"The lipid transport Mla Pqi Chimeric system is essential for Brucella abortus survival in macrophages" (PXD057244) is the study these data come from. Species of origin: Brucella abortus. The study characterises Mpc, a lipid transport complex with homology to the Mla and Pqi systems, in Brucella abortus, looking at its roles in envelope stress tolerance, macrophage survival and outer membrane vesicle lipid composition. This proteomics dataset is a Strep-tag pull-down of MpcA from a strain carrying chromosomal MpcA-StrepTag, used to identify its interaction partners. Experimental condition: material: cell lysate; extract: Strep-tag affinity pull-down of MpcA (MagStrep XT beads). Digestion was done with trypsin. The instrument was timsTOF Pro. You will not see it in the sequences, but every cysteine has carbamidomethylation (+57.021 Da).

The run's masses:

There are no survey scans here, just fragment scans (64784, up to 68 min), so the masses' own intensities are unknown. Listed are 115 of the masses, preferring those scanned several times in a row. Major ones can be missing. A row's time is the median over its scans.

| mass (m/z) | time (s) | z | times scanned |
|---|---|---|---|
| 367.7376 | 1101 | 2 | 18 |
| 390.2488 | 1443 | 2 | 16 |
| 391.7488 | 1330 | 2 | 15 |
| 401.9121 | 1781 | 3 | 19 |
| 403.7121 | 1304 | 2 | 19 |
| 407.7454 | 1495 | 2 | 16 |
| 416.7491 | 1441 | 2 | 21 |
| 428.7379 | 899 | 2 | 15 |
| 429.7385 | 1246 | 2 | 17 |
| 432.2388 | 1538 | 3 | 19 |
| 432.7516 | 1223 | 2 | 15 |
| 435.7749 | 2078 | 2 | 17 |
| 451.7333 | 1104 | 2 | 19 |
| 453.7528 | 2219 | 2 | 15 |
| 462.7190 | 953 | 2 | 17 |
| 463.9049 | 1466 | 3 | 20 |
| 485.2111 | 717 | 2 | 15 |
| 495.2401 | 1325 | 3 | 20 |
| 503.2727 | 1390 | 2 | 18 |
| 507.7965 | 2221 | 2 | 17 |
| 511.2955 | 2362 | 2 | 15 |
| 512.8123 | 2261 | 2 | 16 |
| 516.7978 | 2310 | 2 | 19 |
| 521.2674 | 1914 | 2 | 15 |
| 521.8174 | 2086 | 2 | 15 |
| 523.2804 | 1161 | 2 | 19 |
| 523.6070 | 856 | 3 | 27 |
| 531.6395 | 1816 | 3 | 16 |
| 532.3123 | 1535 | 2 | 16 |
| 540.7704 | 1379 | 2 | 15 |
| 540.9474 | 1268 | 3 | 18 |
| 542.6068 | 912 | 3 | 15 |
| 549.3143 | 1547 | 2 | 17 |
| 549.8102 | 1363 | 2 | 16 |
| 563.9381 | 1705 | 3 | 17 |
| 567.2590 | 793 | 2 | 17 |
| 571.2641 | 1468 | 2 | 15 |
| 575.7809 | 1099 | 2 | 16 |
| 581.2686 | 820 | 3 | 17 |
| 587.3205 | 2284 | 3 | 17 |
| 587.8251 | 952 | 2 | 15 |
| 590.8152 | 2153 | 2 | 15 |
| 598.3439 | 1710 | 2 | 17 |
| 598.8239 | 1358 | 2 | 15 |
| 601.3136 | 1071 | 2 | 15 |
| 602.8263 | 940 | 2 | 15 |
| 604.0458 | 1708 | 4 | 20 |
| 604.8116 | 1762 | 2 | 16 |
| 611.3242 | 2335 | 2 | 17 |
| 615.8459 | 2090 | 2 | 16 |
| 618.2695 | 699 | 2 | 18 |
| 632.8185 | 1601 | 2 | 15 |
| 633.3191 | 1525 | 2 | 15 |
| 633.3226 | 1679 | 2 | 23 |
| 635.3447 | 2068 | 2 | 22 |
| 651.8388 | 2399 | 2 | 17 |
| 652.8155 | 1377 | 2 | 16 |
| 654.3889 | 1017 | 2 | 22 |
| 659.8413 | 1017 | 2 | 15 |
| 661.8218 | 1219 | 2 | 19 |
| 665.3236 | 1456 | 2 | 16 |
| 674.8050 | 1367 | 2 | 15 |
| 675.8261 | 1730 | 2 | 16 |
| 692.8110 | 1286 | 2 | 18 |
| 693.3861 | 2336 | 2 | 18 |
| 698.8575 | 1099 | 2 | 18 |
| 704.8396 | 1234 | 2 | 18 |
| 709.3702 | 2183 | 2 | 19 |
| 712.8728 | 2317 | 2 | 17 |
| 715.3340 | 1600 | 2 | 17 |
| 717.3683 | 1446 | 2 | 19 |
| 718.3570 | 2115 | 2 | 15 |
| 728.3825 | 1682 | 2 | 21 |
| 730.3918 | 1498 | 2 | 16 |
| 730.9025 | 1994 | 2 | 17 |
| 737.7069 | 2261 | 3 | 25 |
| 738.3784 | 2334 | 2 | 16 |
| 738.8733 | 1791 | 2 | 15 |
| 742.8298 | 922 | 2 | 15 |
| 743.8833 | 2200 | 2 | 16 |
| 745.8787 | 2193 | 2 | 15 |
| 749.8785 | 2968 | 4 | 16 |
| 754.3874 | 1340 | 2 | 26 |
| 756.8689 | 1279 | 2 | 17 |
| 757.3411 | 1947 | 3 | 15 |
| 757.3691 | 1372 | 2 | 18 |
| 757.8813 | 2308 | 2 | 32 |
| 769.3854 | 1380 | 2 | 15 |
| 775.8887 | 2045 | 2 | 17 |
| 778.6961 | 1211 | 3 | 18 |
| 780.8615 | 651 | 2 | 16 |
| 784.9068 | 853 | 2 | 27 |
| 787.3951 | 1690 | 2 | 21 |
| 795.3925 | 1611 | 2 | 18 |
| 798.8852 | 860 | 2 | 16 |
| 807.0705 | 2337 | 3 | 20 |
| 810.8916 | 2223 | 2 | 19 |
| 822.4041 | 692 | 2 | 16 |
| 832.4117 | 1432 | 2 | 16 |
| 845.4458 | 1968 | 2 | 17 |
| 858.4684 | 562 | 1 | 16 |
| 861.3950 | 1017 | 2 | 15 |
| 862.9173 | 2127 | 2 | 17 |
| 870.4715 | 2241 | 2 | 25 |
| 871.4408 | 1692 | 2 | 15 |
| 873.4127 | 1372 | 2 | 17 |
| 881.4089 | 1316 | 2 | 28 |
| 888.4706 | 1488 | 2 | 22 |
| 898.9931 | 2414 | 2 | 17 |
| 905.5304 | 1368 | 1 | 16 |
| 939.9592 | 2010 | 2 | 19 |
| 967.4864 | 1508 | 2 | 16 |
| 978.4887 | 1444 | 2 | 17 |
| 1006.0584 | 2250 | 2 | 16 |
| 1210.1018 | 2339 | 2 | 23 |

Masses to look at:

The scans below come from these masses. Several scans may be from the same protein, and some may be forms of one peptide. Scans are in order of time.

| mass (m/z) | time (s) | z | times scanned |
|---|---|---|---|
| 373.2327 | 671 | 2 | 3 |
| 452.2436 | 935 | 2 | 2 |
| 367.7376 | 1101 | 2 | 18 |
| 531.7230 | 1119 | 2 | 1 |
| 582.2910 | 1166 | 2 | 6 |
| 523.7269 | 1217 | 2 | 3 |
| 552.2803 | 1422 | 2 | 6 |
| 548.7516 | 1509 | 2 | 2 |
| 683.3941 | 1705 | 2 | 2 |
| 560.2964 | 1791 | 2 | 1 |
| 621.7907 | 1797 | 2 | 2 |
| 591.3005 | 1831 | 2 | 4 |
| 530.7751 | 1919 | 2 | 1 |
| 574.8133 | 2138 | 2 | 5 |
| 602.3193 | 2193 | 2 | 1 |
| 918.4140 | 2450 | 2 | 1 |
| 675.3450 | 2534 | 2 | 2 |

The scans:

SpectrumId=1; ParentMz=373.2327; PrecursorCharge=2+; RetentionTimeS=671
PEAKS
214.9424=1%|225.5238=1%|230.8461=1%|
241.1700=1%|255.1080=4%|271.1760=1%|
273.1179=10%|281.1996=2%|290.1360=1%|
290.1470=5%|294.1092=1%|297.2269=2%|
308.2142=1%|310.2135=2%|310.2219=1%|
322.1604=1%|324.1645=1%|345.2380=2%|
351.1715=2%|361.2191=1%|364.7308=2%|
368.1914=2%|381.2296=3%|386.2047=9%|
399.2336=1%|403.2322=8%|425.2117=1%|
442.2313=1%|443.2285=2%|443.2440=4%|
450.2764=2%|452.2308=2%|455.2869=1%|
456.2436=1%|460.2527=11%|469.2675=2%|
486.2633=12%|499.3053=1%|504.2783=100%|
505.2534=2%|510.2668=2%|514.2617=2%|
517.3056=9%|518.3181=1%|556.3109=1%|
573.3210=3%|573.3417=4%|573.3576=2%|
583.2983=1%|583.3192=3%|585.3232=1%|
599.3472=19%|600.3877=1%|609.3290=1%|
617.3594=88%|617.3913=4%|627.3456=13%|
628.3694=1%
Peptide candidates: none found

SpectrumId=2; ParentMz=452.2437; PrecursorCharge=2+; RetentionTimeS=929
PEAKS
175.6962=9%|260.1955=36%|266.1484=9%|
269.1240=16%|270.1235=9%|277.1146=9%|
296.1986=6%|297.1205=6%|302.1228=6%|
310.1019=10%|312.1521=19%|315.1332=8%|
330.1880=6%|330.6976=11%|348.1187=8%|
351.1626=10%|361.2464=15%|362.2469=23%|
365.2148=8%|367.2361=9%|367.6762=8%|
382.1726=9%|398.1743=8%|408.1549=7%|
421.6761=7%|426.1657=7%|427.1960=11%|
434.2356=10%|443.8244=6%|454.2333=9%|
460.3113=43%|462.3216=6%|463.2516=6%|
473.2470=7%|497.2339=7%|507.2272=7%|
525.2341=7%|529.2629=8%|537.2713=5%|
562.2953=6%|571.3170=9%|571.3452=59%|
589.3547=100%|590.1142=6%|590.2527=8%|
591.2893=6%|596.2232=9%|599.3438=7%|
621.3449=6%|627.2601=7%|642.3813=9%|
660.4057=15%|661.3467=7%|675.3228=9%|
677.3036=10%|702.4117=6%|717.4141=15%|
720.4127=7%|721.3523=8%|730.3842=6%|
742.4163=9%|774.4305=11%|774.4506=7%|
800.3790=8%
Peptide candidates:
1. EGGAEVTLK: confident
Source protein: NAD(P)H dehydrogenase (quinone) (BruAb1_1054, Q57D82)
Peaks accounted for: {"y2 +LK": 260.1955, "y3 +T": 361.2464, "y4 +V": 460.3113, "y5 +E": 589.3547, "y6 +A": 660.4057, "y6^2+": 330.6976, "y7 +G": 717.4141, "y8 +G": 774.4305, "b4": 315.1332, "y5-H2O": 571.3452, "y6-H2O": 642.3813, "b4-H2O": 297.1205, "b5-H2O": 426.1657, "b6-H2O": 525.2341}

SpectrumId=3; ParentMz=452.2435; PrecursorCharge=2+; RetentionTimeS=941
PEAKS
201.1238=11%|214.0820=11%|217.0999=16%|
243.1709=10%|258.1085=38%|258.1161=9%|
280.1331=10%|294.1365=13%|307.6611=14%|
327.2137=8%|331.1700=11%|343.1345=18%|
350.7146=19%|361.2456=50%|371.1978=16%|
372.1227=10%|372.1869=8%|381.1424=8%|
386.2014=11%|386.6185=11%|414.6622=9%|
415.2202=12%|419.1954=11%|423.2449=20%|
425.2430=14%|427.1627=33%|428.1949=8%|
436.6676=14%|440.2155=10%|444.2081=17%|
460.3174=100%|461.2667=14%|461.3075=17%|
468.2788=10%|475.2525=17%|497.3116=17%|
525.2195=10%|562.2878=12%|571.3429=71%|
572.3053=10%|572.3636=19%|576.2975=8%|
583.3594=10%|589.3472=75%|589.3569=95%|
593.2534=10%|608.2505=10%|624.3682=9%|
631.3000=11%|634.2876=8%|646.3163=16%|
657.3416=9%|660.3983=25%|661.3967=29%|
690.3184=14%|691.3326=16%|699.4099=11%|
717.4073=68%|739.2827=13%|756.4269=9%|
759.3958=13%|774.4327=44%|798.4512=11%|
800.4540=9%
The same precursor as scan 2 and at about the same time. Shared peaks include scan 2's y3, y4, y5, y6, y7 and y8.
Peptide candidates:
1. EGGAEVTLK: confident
Source protein: NAD(P)H dehydrogenase (quinone) (BruAb1_1054, Q57D82)
Peaks accounted for: {"y3 +TLK": 361.2456, "y4 +V": 460.3174, "y5 +E": 589.3569, "y6 +A": 660.3983, "y7 +G": 717.4073, "y8 +G": 774.4327, "y2-NH3": 243.1709, "y5-H2O": 571.3429, "y7-H2O": 699.4099, "y8-H2O": 756.4269, "internal GAE": 258.1085}

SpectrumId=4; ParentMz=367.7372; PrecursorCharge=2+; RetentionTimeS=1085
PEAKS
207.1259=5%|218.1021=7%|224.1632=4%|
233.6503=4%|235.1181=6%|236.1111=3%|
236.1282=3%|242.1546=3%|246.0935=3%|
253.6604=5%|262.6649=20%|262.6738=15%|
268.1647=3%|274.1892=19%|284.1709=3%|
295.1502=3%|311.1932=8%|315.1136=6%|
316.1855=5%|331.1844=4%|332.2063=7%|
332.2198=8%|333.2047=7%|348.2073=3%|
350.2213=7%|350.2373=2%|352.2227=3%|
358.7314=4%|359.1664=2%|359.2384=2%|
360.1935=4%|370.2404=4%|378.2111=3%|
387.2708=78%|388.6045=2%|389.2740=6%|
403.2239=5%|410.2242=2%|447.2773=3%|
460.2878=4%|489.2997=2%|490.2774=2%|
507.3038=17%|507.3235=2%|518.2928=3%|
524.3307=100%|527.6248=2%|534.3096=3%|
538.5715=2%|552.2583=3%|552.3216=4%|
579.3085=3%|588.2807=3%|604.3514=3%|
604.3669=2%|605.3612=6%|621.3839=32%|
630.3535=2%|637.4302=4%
Peptide candidates: none found

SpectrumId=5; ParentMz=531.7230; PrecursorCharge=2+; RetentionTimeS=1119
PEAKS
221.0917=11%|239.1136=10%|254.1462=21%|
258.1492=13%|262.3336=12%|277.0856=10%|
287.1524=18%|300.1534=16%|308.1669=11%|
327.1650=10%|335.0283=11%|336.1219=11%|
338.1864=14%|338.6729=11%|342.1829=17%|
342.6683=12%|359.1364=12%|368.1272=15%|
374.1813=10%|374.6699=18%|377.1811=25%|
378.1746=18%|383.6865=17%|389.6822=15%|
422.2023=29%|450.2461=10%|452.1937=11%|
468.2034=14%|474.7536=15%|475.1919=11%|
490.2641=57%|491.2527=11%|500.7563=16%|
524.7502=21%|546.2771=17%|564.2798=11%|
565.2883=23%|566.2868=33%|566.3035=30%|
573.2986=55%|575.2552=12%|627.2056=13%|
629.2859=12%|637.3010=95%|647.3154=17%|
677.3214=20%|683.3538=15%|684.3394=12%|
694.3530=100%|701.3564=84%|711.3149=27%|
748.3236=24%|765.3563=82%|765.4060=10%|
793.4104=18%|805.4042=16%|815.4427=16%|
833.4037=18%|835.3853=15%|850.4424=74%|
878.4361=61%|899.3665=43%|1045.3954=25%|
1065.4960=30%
Peptide candidates:
1. YGMM[Oxidation]ASQMK: likely
2. YGM[Oxidation]MASQMK: unlikely
3. YGMMASQM[Oxidation]K: unlikely
The fragments leave the site open.
Source protein: NAD(P)H dehydrogenase (quinone) (BruAb1_1054, Q57D82)
Fragments explained for the first candidate: {"y5": 564.2798, "y6 +M[Oxidation]": 711.3149, "y8 +GM": 899.3665, "b2 +YG": 221.0917, "y5-H2O": 546.2771, "y6-CH4SO": 647.3154, "y8-CH4SO": 835.3853}

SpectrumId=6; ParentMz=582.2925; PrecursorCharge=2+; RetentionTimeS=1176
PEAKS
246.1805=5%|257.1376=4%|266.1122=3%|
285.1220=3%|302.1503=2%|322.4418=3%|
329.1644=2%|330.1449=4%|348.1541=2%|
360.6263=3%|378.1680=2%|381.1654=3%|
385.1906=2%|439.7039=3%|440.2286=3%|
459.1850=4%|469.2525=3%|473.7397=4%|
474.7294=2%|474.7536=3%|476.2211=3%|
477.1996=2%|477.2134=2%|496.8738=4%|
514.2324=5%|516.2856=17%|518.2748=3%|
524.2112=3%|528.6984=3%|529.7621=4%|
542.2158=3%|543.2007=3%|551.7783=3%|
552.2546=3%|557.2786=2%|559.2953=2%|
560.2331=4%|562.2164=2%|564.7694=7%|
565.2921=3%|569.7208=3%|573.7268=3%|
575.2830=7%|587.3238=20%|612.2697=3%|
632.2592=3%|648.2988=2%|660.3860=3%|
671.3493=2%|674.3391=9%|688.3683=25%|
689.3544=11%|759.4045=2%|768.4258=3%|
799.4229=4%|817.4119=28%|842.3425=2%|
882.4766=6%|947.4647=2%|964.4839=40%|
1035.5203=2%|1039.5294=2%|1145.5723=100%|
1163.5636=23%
Peptide candidates:
1. QAFETANNLR: confident
Source protein: Sel1 repeat family protein (BruAb1_1693, Q57BH2)
Peaks accounted for: {"y4": 516.2856, "y5 +A": 587.3238, "y6 +T": 688.3683, "y7 +E": 817.4119, "y8 +F": 964.4839, "y9 +A": 1035.5203, "y9^2+": 518.2748, "b4": 476.2211, "b6 +TA": 648.2988, "y6-NH3": 671.3493, "y8-NH3": 947.4647, "y8-H2O^2+": 473.7397, "b3-H2O": 329.1644, "b3-NH3": 330.1449, "b4-NH3": 459.1850, "b5-NH3": 560.2331, "internal AFE": 348.1541, "internal FET": 378.1680}

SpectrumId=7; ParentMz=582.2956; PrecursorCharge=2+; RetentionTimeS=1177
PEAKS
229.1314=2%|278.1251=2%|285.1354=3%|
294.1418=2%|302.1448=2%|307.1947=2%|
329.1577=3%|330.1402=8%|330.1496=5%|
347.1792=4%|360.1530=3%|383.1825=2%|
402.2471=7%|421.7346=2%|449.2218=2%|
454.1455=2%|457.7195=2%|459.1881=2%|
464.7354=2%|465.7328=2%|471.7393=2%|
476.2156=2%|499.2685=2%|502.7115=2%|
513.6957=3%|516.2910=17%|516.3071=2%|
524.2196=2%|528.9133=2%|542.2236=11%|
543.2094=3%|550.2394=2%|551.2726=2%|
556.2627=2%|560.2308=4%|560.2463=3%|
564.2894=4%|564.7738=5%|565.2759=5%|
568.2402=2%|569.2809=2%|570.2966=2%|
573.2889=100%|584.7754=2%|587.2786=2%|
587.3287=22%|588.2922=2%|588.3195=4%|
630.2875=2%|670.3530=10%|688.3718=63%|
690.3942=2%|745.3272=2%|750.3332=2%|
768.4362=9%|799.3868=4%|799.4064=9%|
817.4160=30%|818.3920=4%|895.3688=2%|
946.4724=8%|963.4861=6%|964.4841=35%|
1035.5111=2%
Same precursor as scan 6 and at about the same time. Shared peaks include scan 6's b4, y4, y5, y6, y7, y8 and y9.
Peptide candidates:
1. QAFETANNLR: confident
Source protein: Sel1 repeat family protein (BruAb1_1693, Q57BH2)
Peaks accounted for: {"y3 +NLR": 402.2471, "y4 +N": 516.2910, "y5 +A": 587.3287, "y6 +T": 688.3718, "y7 +E": 817.4160, "y8 +F": 964.4841, "y9 +A": 1035.5111, "b4": 476.2156, "y4-NH3": 499.2685, "y5-NH3": 570.2966, "y6-H2O": 670.3530, "y7-H2O": 799.4064, "y8-H2O": 946.4724, "b3-H2O": 329.1577, "b3-NH3": 330.1402, "b4-NH3": 459.1881, "b5-NH3": 560.2308, "b6-H2O": 630.2875, "b7-NH3": 745.3272, "p-H2O^2+": 573.2889}

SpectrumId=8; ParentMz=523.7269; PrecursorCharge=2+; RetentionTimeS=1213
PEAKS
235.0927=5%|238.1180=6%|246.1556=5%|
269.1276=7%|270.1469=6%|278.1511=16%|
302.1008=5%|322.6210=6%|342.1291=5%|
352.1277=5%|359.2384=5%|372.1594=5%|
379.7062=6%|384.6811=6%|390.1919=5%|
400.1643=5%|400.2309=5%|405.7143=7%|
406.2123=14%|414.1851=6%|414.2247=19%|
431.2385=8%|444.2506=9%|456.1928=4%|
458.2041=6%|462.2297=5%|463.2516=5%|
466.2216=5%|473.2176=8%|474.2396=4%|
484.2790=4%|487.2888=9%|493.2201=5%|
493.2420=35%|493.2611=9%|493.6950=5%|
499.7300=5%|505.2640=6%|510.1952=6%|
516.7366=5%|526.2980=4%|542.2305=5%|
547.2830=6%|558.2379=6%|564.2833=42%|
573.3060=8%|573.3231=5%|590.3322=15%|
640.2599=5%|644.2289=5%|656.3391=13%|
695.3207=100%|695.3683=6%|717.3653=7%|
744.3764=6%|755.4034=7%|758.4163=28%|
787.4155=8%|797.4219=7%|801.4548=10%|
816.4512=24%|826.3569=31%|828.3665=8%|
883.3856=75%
Peptide candidates:
1. YGMMASQMK: confident
Source protein: NAD(P)H dehydrogenase (quinone) (BruAb1_1054, Q57D82)
Peaks accounted for: {"y2 +MK": 278.1511, "y3 +Q": 406.2123, "y4 +S": 493.2420, "y5 +A": 564.2833, "y6 +M": 695.3207, "y7 +M": 826.3569, "y8 +G": 883.3856, "b3 +YGM": 352.1277, "y4-H2O^2+": 238.1180}

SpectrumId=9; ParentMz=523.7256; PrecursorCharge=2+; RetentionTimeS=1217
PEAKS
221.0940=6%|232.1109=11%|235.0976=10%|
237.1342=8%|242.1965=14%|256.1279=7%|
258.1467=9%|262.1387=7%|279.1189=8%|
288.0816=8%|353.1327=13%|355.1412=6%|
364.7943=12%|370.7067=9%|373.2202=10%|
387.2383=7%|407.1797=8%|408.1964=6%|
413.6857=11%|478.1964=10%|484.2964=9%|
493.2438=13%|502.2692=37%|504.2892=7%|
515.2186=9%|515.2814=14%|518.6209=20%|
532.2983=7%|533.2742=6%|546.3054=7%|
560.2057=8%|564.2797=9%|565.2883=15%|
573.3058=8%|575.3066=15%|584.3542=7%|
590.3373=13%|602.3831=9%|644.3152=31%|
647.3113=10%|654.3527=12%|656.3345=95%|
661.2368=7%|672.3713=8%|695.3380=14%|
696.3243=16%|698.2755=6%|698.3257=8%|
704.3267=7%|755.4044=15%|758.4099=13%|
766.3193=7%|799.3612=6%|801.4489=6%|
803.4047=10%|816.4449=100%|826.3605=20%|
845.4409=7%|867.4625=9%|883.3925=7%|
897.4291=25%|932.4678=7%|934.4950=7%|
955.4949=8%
Same precursor as scan 8 and at about the same time. The peaks in common include scan 8's y4, y5, y7 and y8.
Peptide candidates:
1. YGMMASQMK: probable
Source protein: NAD(P)H dehydrogenase (quinone) (BruAb1_1054, Q57D82)
Peaks accounted for: {"y4": 493.2438, "y5 +A": 564.2797, "y7 +MM": 826.3605, "y7^2+": 413.6857, "y8 +G": 883.3925, "b2 +YG": 221.0940, "p-NH3^2+": 515.2186}

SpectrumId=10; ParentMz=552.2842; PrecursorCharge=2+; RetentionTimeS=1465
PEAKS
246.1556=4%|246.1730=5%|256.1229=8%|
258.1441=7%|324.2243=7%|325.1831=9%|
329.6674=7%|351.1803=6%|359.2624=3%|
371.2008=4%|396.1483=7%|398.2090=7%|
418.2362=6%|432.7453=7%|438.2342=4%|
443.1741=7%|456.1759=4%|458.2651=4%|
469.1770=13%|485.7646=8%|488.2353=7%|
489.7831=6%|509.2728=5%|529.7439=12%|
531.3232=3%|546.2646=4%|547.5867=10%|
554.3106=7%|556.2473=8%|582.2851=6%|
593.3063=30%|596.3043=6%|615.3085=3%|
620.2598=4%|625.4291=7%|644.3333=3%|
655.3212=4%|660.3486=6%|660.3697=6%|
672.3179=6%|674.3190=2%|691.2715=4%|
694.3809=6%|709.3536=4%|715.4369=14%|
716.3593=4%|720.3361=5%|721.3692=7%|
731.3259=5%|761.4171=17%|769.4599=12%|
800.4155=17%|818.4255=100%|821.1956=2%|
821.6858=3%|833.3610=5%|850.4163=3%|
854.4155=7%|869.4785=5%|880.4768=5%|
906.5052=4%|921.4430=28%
Peptide candidates:
1. DGIGTEGDLVK: confident
Source protein: Sel1 repeat family protein (BruAb1_1693, Q57BH2)
Peaks accounted for: {"y3 +LVK": 359.2624, "y5 +GD": 531.3232, "y6 +E": 660.3486, "y7 +T": 761.4171, "y8 +G": 818.4255, "y8-H2O": 800.4155, "y10-H2O^2+": 485.7646, "a3": 258.1441}

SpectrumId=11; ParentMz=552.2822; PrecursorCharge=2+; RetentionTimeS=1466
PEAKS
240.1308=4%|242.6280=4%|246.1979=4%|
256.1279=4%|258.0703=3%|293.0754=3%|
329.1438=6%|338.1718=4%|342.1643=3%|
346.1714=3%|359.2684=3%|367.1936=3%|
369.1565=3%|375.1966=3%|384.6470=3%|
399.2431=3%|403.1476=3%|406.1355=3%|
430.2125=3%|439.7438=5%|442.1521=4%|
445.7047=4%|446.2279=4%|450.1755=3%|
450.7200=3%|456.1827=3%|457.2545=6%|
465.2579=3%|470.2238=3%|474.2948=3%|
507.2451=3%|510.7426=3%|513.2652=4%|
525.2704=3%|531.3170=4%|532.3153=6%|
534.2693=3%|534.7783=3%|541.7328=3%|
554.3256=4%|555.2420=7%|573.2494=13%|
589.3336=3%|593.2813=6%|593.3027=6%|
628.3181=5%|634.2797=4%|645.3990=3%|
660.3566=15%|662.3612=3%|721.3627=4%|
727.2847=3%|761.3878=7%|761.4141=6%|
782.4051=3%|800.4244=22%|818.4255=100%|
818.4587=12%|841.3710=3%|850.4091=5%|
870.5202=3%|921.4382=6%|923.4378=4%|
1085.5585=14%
Same precursor as scan 10 and at about the same time. The peaks in common include scan 10's y3, y5, y6, y7 and y8.
Peptide candidates:
1. DGIGTEGDLVK: confident
Source protein: Sel1 repeat family protein (BruAb1_1693, Q57BH2)
Peaks accounted for: {"y3 +LVK": 359.2684, "y4 +D": 474.2948, "y5 +G": 531.3170, "y6 +E": 660.3566, "y7 +T": 761.4141, "y8 +G": 818.4255, "b6": 573.2494, "y8-H2O": 800.4244, "y9-H2O^2+": 457.2545, "b6-H2O": 555.2420, "b8-H2O": 727.2847, "internal TEGD": 403.1476}

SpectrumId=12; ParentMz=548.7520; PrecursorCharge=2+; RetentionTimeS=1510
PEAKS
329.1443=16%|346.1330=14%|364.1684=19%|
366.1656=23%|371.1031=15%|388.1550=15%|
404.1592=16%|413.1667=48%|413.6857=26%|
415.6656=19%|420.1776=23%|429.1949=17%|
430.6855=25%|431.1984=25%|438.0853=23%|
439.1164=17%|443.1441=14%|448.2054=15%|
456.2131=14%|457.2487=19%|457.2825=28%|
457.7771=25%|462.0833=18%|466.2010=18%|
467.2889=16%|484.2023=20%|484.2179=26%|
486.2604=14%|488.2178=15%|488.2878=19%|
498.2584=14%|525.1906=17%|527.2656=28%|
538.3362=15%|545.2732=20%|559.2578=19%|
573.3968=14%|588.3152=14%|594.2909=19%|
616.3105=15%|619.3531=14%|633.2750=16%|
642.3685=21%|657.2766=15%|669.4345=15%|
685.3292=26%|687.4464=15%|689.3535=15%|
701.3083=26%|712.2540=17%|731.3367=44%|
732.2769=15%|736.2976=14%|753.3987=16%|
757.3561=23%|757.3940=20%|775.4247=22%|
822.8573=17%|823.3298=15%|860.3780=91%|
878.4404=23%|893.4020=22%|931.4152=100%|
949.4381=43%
Peptide candidates:
1. FGDKPADEAF: confident
Source protein: Sel1 repeat family protein (BruAb1_1693, Q57BH2)
Peaks accounted for: {"y3 +EAF": 366.1656, "b5": 545.2732, "b6 +A": 616.3105, "b7 +D": 731.3367, "b8 +E": 860.3780, "b9 +A": 931.4152, "b4-NH3": 431.1984, "b5-H2O": 527.2656, "a6": 588.3152, "internal PADE": 413.1667, "internal PADEA": 484.2023}

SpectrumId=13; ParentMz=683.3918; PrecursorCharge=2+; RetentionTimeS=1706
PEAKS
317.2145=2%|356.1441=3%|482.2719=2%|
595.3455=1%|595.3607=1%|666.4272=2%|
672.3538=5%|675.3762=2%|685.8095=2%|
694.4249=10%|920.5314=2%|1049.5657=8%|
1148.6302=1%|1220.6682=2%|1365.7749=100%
Peptide candidates:
1. RVPELVPEEVAK: confident
Source protein: NAD(P)H dehydrogenase (quinone) (BruAb1_1054, Q57D82)
Peaks accounted for: {"y3 +VAK": 317.2145, "y6 +PEE": 672.3538, "b4": 482.2719, "b5 +L": 595.3607, "b6 +V": 694.4249, "b8 +PE": 920.5314, "b9 +E": 1049.5657, "b10 +V": 1148.6302, "a6": 666.4272, "p": 1365.7749, "internal PEE": 356.1441}

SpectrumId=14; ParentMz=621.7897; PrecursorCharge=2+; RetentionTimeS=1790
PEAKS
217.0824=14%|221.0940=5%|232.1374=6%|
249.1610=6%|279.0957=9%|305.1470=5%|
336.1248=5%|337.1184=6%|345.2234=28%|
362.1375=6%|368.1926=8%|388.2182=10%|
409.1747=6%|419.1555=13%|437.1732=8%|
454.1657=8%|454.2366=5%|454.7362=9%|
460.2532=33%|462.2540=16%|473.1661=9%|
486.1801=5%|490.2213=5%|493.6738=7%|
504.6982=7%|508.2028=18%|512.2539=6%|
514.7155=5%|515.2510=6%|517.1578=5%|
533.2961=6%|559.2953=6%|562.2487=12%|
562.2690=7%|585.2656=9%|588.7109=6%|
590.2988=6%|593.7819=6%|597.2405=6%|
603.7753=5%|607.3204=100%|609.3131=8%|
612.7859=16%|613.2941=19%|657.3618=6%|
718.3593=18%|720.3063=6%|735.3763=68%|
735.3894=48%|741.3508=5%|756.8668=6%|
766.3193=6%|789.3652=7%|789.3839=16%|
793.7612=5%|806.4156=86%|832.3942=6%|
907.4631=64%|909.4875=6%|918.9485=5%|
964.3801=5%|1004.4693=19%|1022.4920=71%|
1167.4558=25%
Peptide candidates:
1. GYDTAQFDLGR: confident
Source protein: Sel1 repeat family protein (BruAb1_1693, Q57BH2)
Peaks accounted for: {"y2 +GR": 232.1374, "y3 +L": 345.2234, "y4 +D": 460.2532, "y5 +F": 607.3204, "y6 +Q": 735.3763, "y6^2+": 368.1926, "y7 +A": 806.4156, "y8 +T": 907.4631, "y8^2+": 454.2366, "y9 +D": 1022.4920, "b2 +GY": 221.0940, "b3 +D": 336.1248, "b4 +T": 437.1732, "b5 +A": 508.2028, "y5-NH3": 590.2988, "y6-NH3": 718.3593, "y7-NH3": 789.3839, "y9-H2O": 1004.4693, "b4-H2O": 419.1555, "b7-NH3": 766.3193, "a4": 409.1747, "p-H2O^2+": 612.7859, "internal DT": 217.0824, "internal YD": 279.0957}

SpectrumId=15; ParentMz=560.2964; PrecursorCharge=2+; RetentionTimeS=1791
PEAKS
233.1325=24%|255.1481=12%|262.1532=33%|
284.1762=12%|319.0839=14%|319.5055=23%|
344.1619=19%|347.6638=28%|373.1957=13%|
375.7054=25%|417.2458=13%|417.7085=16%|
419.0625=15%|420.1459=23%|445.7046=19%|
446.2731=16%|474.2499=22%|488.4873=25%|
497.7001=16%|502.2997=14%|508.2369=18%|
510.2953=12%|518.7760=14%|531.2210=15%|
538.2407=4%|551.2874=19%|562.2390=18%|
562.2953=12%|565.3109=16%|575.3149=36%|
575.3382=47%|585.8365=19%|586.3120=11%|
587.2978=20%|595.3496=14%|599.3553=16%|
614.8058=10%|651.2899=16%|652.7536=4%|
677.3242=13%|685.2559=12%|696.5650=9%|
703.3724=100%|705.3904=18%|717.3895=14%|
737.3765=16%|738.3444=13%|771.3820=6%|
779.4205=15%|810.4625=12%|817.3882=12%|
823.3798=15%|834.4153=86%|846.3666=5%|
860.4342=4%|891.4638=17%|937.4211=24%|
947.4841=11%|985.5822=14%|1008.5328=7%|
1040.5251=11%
Peptide candidates:
1. TALMQEIASR: confident
Source protein: ATP synthase beta subunit/transription termination factor rho (BruAb1_1518, Q57BY8)
Peaks accounted for: {"y2 +SR": 262.1532, "y4 +IA": 446.2731, "y5 +E": 575.3149, "y6 +Q": 703.3724, "y7 +M": 834.4153, "y7^2+": 417.7085, "y8 +L": 947.4841, "y8^2+": 474.2499, "y7-NH3": 817.3882, "p-H2O^2+": 551.2874}

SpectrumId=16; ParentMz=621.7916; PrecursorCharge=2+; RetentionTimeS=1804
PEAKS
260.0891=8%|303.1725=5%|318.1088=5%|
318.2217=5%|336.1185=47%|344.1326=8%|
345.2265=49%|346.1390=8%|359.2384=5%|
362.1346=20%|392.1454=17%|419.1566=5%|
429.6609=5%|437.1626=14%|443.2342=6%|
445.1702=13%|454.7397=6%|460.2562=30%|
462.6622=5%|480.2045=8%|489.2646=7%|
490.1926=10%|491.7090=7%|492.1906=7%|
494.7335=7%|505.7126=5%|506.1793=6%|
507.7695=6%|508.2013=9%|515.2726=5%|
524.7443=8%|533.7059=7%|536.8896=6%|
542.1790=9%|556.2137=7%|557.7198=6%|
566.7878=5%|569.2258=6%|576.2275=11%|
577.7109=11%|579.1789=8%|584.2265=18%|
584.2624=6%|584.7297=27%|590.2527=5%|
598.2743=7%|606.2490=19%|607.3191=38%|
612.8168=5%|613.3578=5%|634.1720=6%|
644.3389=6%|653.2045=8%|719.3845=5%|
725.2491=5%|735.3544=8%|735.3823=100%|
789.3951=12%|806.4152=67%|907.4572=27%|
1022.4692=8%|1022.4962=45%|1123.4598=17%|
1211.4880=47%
The same precursor as scan 14 and at about the same time. Shared peaks include that scan's b5, y3, y4, y5, y6, y7, y8 and y9.
Peptide candidates:
1. GYDTAQFDLGR: confident
Source protein: Sel1 repeat family protein (BruAb1_1693, Q57BH2)
Peaks accounted for: {"y3 +LGR": 345.2265, "y4 +D": 460.2562, "y5 +F": 607.3191, "y6 +Q": 735.3823, "y7 +A": 806.4152, "y8 +T": 907.4572, "y9 +D": 1022.4962, "b3 +GYD": 336.1185, "b4 +T": 437.1626, "b5 +A": 508.2013, "y7-NH3": 789.3951, "b3-H2O": 318.1088, "b4-H2O": 419.1566, "b5-H2O": 490.1926}

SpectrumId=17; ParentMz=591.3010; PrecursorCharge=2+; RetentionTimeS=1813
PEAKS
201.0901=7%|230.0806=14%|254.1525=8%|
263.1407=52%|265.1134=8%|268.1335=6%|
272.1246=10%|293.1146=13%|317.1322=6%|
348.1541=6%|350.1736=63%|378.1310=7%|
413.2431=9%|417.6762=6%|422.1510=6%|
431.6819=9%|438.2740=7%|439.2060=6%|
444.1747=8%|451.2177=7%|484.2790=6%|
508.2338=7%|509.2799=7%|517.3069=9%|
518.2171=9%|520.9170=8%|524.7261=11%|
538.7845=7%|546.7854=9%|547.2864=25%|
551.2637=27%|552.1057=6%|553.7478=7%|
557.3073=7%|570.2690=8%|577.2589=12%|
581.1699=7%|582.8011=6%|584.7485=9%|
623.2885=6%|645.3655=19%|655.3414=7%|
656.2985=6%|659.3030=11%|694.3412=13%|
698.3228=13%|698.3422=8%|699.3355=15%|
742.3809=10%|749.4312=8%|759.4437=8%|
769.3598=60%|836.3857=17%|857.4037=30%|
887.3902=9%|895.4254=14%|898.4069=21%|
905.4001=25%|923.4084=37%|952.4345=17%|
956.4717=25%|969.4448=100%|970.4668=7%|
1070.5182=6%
Peptide candidates:
1. IVAEAFTGMSR: confident
Source protein: BolA, bolA protein (bolA, Q57AN1)
Peaks accounted for: {"y5": 551.2637, "y6 +F": 698.3228, "y7 +A": 769.3598, "y8 +E": 898.4069, "y9 +A": 969.4448, "b4": 413.2431, "b5 +A": 484.2790, "y9-NH3": 952.4345, "p-NH3^2+": 582.8011, "internal AEA": 272.1246, "internal EAF": 348.1541}

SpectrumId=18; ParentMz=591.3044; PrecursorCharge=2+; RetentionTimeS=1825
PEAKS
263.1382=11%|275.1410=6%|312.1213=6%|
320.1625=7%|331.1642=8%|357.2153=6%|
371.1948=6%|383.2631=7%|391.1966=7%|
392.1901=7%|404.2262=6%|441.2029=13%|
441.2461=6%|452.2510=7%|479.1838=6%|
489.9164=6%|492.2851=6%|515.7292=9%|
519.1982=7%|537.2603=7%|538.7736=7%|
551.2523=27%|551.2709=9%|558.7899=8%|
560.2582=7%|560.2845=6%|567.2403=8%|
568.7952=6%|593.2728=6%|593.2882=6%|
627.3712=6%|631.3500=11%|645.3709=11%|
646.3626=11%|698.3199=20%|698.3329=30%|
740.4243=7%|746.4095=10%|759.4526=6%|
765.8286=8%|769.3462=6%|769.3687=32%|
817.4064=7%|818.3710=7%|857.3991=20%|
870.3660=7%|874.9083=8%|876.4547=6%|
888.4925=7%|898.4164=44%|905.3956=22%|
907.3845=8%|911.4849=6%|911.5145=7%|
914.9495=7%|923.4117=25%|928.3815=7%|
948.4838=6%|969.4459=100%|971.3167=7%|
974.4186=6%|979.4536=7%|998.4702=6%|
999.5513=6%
The same precursor as scan 17 and at about the same time. The peaks in common include that scan's y5, y6, y7, y8 and y9.
Peptide candidates:
1. IVAEAFTGMSR: confident
Source protein: BolA, bolA protein (bolA, Q57AN1)
Peaks accounted for: {"y5": 551.2523, "y6 +F": 698.3329, "y7 +A": 769.3687, "y8 +E": 898.4164, "y9 +A": 969.4459, "b6": 631.3500, "y8-NH3^2+": 441.2029, "internal AFT": 320.1625, "internal VAEA": 371.1948}

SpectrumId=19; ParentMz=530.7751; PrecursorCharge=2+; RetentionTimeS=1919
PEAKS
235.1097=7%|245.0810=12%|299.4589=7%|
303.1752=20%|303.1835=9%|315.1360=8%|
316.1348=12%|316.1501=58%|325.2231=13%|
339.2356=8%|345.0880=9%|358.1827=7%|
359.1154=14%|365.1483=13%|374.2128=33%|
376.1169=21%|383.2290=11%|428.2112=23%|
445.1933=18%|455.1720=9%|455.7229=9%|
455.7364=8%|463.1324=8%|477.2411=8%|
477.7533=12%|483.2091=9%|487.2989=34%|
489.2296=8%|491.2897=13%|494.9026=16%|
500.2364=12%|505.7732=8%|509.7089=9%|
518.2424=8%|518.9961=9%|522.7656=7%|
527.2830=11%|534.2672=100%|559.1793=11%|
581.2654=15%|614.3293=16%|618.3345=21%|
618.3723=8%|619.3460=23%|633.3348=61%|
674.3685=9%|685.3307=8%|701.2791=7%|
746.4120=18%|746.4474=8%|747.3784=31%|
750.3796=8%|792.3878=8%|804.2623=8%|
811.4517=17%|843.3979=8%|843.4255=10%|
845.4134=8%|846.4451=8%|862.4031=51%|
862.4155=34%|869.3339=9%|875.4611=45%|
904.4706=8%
Peptide candidates:
1. ANELVPFDR: confident
Source protein: GTPase Era (era, Q57E79)
Peaks accounted for: {"y4": 534.2672, "y5 +V": 633.3348, "y6 +L": 746.4120, "y7 +E": 875.4611, "b4": 428.2112, "b5 +V": 527.2830}
Apparently also in the isolation window: SLDEMLAGAR, 2+, precursor 531.76. Ions: y3 303.1752, b3 316.1501, y4 374.2128, b4 445.1933, y5 487.2989, y6 618.3345, y7 747.3784, y8 862.4031

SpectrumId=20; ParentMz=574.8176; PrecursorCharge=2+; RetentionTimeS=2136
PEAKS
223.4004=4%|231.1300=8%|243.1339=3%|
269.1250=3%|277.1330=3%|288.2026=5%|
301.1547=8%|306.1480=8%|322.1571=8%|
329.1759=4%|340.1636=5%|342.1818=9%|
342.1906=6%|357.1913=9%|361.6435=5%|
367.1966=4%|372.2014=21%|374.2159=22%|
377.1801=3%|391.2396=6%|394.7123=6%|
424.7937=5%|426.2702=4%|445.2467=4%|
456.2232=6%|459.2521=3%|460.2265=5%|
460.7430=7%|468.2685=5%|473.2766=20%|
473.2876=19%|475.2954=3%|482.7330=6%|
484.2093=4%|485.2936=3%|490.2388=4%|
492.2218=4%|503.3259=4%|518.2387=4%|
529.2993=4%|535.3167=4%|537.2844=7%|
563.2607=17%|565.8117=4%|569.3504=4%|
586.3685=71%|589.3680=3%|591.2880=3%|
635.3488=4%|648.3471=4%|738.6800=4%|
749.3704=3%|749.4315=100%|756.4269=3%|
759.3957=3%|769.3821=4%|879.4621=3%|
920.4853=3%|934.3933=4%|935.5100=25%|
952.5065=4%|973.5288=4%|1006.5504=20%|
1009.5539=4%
Peptide candidates:
1. AAAWYIVAQR: confident
Source protein: Sel1 repeat family protein (BruAb1_1693, Q57BH2)
Peaks accounted for: {"y3 +AQR": 374.2159, "y4 +V": 473.2876, "y5 +I": 586.3685, "y6 +Y": 749.4315, "y7 +W": 935.5100, "y8 +A": 1006.5504, "b5": 563.2607, "y3-NH3": 357.1913, "p-H2O^2+": 565.8117, "internal AAWY": 492.2218}

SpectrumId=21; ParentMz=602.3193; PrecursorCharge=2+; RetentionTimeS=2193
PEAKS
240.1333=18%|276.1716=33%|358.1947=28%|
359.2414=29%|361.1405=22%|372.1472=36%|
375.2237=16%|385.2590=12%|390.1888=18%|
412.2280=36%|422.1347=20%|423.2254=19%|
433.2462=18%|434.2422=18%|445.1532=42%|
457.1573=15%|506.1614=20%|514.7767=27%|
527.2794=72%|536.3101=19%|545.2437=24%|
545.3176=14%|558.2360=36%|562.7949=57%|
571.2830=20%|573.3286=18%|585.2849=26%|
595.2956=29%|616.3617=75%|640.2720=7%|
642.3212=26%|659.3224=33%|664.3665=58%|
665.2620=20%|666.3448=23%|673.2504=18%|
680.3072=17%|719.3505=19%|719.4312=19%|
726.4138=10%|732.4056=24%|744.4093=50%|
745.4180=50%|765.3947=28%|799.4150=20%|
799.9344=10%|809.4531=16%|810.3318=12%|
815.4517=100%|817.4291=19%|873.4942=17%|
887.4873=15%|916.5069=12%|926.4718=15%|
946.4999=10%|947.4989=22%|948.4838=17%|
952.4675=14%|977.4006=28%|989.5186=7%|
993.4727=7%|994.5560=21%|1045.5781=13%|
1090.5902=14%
Peptide candidates:
1. GTVMAQAWLAR: confident
Source protein: Sel1 repeat family protein (BruAb1_1693, Q57BH2)
Peaks accounted for: {"y3 +LAR": 359.2414, "y4 +W": 545.3176, "y5 +A": 616.3617, "y6 +Q": 744.4093, "y7 +A": 815.4517, "y8 +M": 946.4999, "y9 +V": 1045.5781, "b7": 659.3224, "y9-NH3^2+": 514.7767, "b3-H2O": 240.1333}

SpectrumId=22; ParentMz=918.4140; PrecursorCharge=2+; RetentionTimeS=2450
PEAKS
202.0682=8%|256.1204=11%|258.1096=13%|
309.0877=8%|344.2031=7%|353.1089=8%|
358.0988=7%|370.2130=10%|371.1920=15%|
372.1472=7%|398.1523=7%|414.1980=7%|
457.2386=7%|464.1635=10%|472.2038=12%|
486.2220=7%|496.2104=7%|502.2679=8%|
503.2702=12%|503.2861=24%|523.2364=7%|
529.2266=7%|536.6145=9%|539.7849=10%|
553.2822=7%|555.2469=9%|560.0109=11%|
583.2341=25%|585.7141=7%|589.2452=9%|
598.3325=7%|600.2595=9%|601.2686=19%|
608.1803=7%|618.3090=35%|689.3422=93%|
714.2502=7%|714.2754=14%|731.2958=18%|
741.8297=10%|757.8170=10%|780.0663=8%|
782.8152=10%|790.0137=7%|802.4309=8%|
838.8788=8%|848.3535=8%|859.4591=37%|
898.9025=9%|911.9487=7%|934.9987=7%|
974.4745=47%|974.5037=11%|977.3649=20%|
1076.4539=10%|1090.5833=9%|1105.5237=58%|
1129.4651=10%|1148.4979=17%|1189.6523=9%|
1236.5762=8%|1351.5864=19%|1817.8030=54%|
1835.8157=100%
Peptide candidates:
1. AADLNDMMDGLADDQIK: confident
Source protein: Sel1 repeat family protein (BruAb1_1693, Q57BH2)
Peaks accounted for: {"y4": 503.2861, "y5 +D": 618.3090, "y6 +A": 689.3422, "y7 +L": 802.4309, "y8 +G": 859.4591, "y9 +D": 974.4745, "y10 +M": 1105.5237, "y11 +M": 1236.5762, "y12 +D": 1351.5864, "b3 +AAD": 258.1096, "b4 +L": 371.1920, "b6 +ND": 600.2595, "b7 +M": 731.2958, "b9 +MD": 977.3649, "b6-NH3": 583.2341, "b7-NH3": 714.2754, "b11-H2O": 1129.4651, "p": 1835.8157, "internal ADLN": 414.1980, "internal DDQI": 472.2038}

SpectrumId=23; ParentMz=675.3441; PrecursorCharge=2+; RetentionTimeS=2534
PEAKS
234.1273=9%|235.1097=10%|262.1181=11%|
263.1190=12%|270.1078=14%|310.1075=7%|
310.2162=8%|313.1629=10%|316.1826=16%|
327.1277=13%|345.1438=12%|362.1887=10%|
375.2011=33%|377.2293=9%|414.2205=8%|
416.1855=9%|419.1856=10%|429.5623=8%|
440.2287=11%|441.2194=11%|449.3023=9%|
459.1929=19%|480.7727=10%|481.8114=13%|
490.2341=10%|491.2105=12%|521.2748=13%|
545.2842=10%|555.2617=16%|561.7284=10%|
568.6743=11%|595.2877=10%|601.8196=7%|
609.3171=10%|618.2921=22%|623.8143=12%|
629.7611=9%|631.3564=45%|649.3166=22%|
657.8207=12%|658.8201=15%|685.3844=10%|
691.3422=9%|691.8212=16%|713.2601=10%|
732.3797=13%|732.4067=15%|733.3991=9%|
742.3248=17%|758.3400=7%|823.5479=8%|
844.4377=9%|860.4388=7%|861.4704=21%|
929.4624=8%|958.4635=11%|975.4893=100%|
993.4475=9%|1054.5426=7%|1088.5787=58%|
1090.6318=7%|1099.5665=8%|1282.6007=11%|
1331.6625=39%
Peptide candidates:
1. NFLDQTGGLWAK: probable
Source protein: NAD(P)H dehydrogenase (quinone) (BruAb1_1054, Q57D82)
Peaks accounted for: {"y6": 631.3564, "y6^2+": 316.1826, "y7 +T": 732.4067, "y9 +DQ": 975.4893, "y10 +L": 1088.5787, "b2 +NF": 262.1181, "b3 +L": 375.2011, "b4 +D": 490.2341, "b5 +Q": 618.2921, "y9-NH3": 958.4635, "y11-H2O^2+": 609.3171, "b7-H2O": 758.3400, "a2": 234.1273, "internal DQT": 345.1438}

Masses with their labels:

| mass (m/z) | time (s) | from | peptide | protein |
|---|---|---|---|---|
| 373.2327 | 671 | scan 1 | unknown | - |
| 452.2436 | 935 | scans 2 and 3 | EGGAEVTLK | BruAb1_1054 |
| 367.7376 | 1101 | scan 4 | unknown | - |
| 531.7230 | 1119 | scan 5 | YGMM[Oxidation]ASQMK (site uncertain) | BruAb1_1054 |
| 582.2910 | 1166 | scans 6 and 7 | QAFETANNLR | Sel1 repeat family protein (Q57BH2) |
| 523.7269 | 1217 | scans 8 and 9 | YGMMASQMK | BruAb1_1054 |
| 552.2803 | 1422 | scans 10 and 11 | DGIGTEGDLVK | Sel1 repeat family protein (Q57BH2) |
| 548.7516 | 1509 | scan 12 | FGDKPADEAF | Sel1 repeat family protein (Q57BH2) |
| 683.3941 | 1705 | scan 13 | RVPELVPEEVAK | BruAb1_1054 |
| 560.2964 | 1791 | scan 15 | TALMQEIASR | ATP synthase beta subunit/transription termination factor rho (Q57BY8) |
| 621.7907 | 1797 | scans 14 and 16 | GYDTAQFDLGR | Sel1 repeat family protein (Q57BH2) |
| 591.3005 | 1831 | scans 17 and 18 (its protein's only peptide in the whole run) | IVAEAFTGMSR | bolA (rests on one peptide) |
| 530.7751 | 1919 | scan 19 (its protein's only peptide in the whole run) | ANELVPFDR | era (rests on one peptide) |
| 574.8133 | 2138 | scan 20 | AAAWYIVAQR | Sel1 repeat family protein (Q57BH2) |
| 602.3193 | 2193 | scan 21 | GTVMAQAWLAR | Sel1 repeat family protein (Q57BH2) |
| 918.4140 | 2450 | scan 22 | AADLNDMMDGLADDQIK | Sel1 repeat family protein (Q57BH2) |
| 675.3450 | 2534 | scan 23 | NFLDQTGGLWAK | BruAb1_1054 |

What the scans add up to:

- Scans 2, 3, 5, 8, 9, 13 and 23: 4 peptides of NAD(P)H dehydrogenase (quinone) (BruAb1_1054, Q57D82). These scans cover residues 28-48 and 80-100 of its 199 residues.
- Scans 6, 7, 10, 11, 12, 14, 16, 20, 21 and 22: 7 peptides of Sel1 repeat family protein (BruAb1_1693, Q57BH2). These scans cover residues 83-92, 259-269, 295-305, 309-329 and 334-360 of its 362 residues.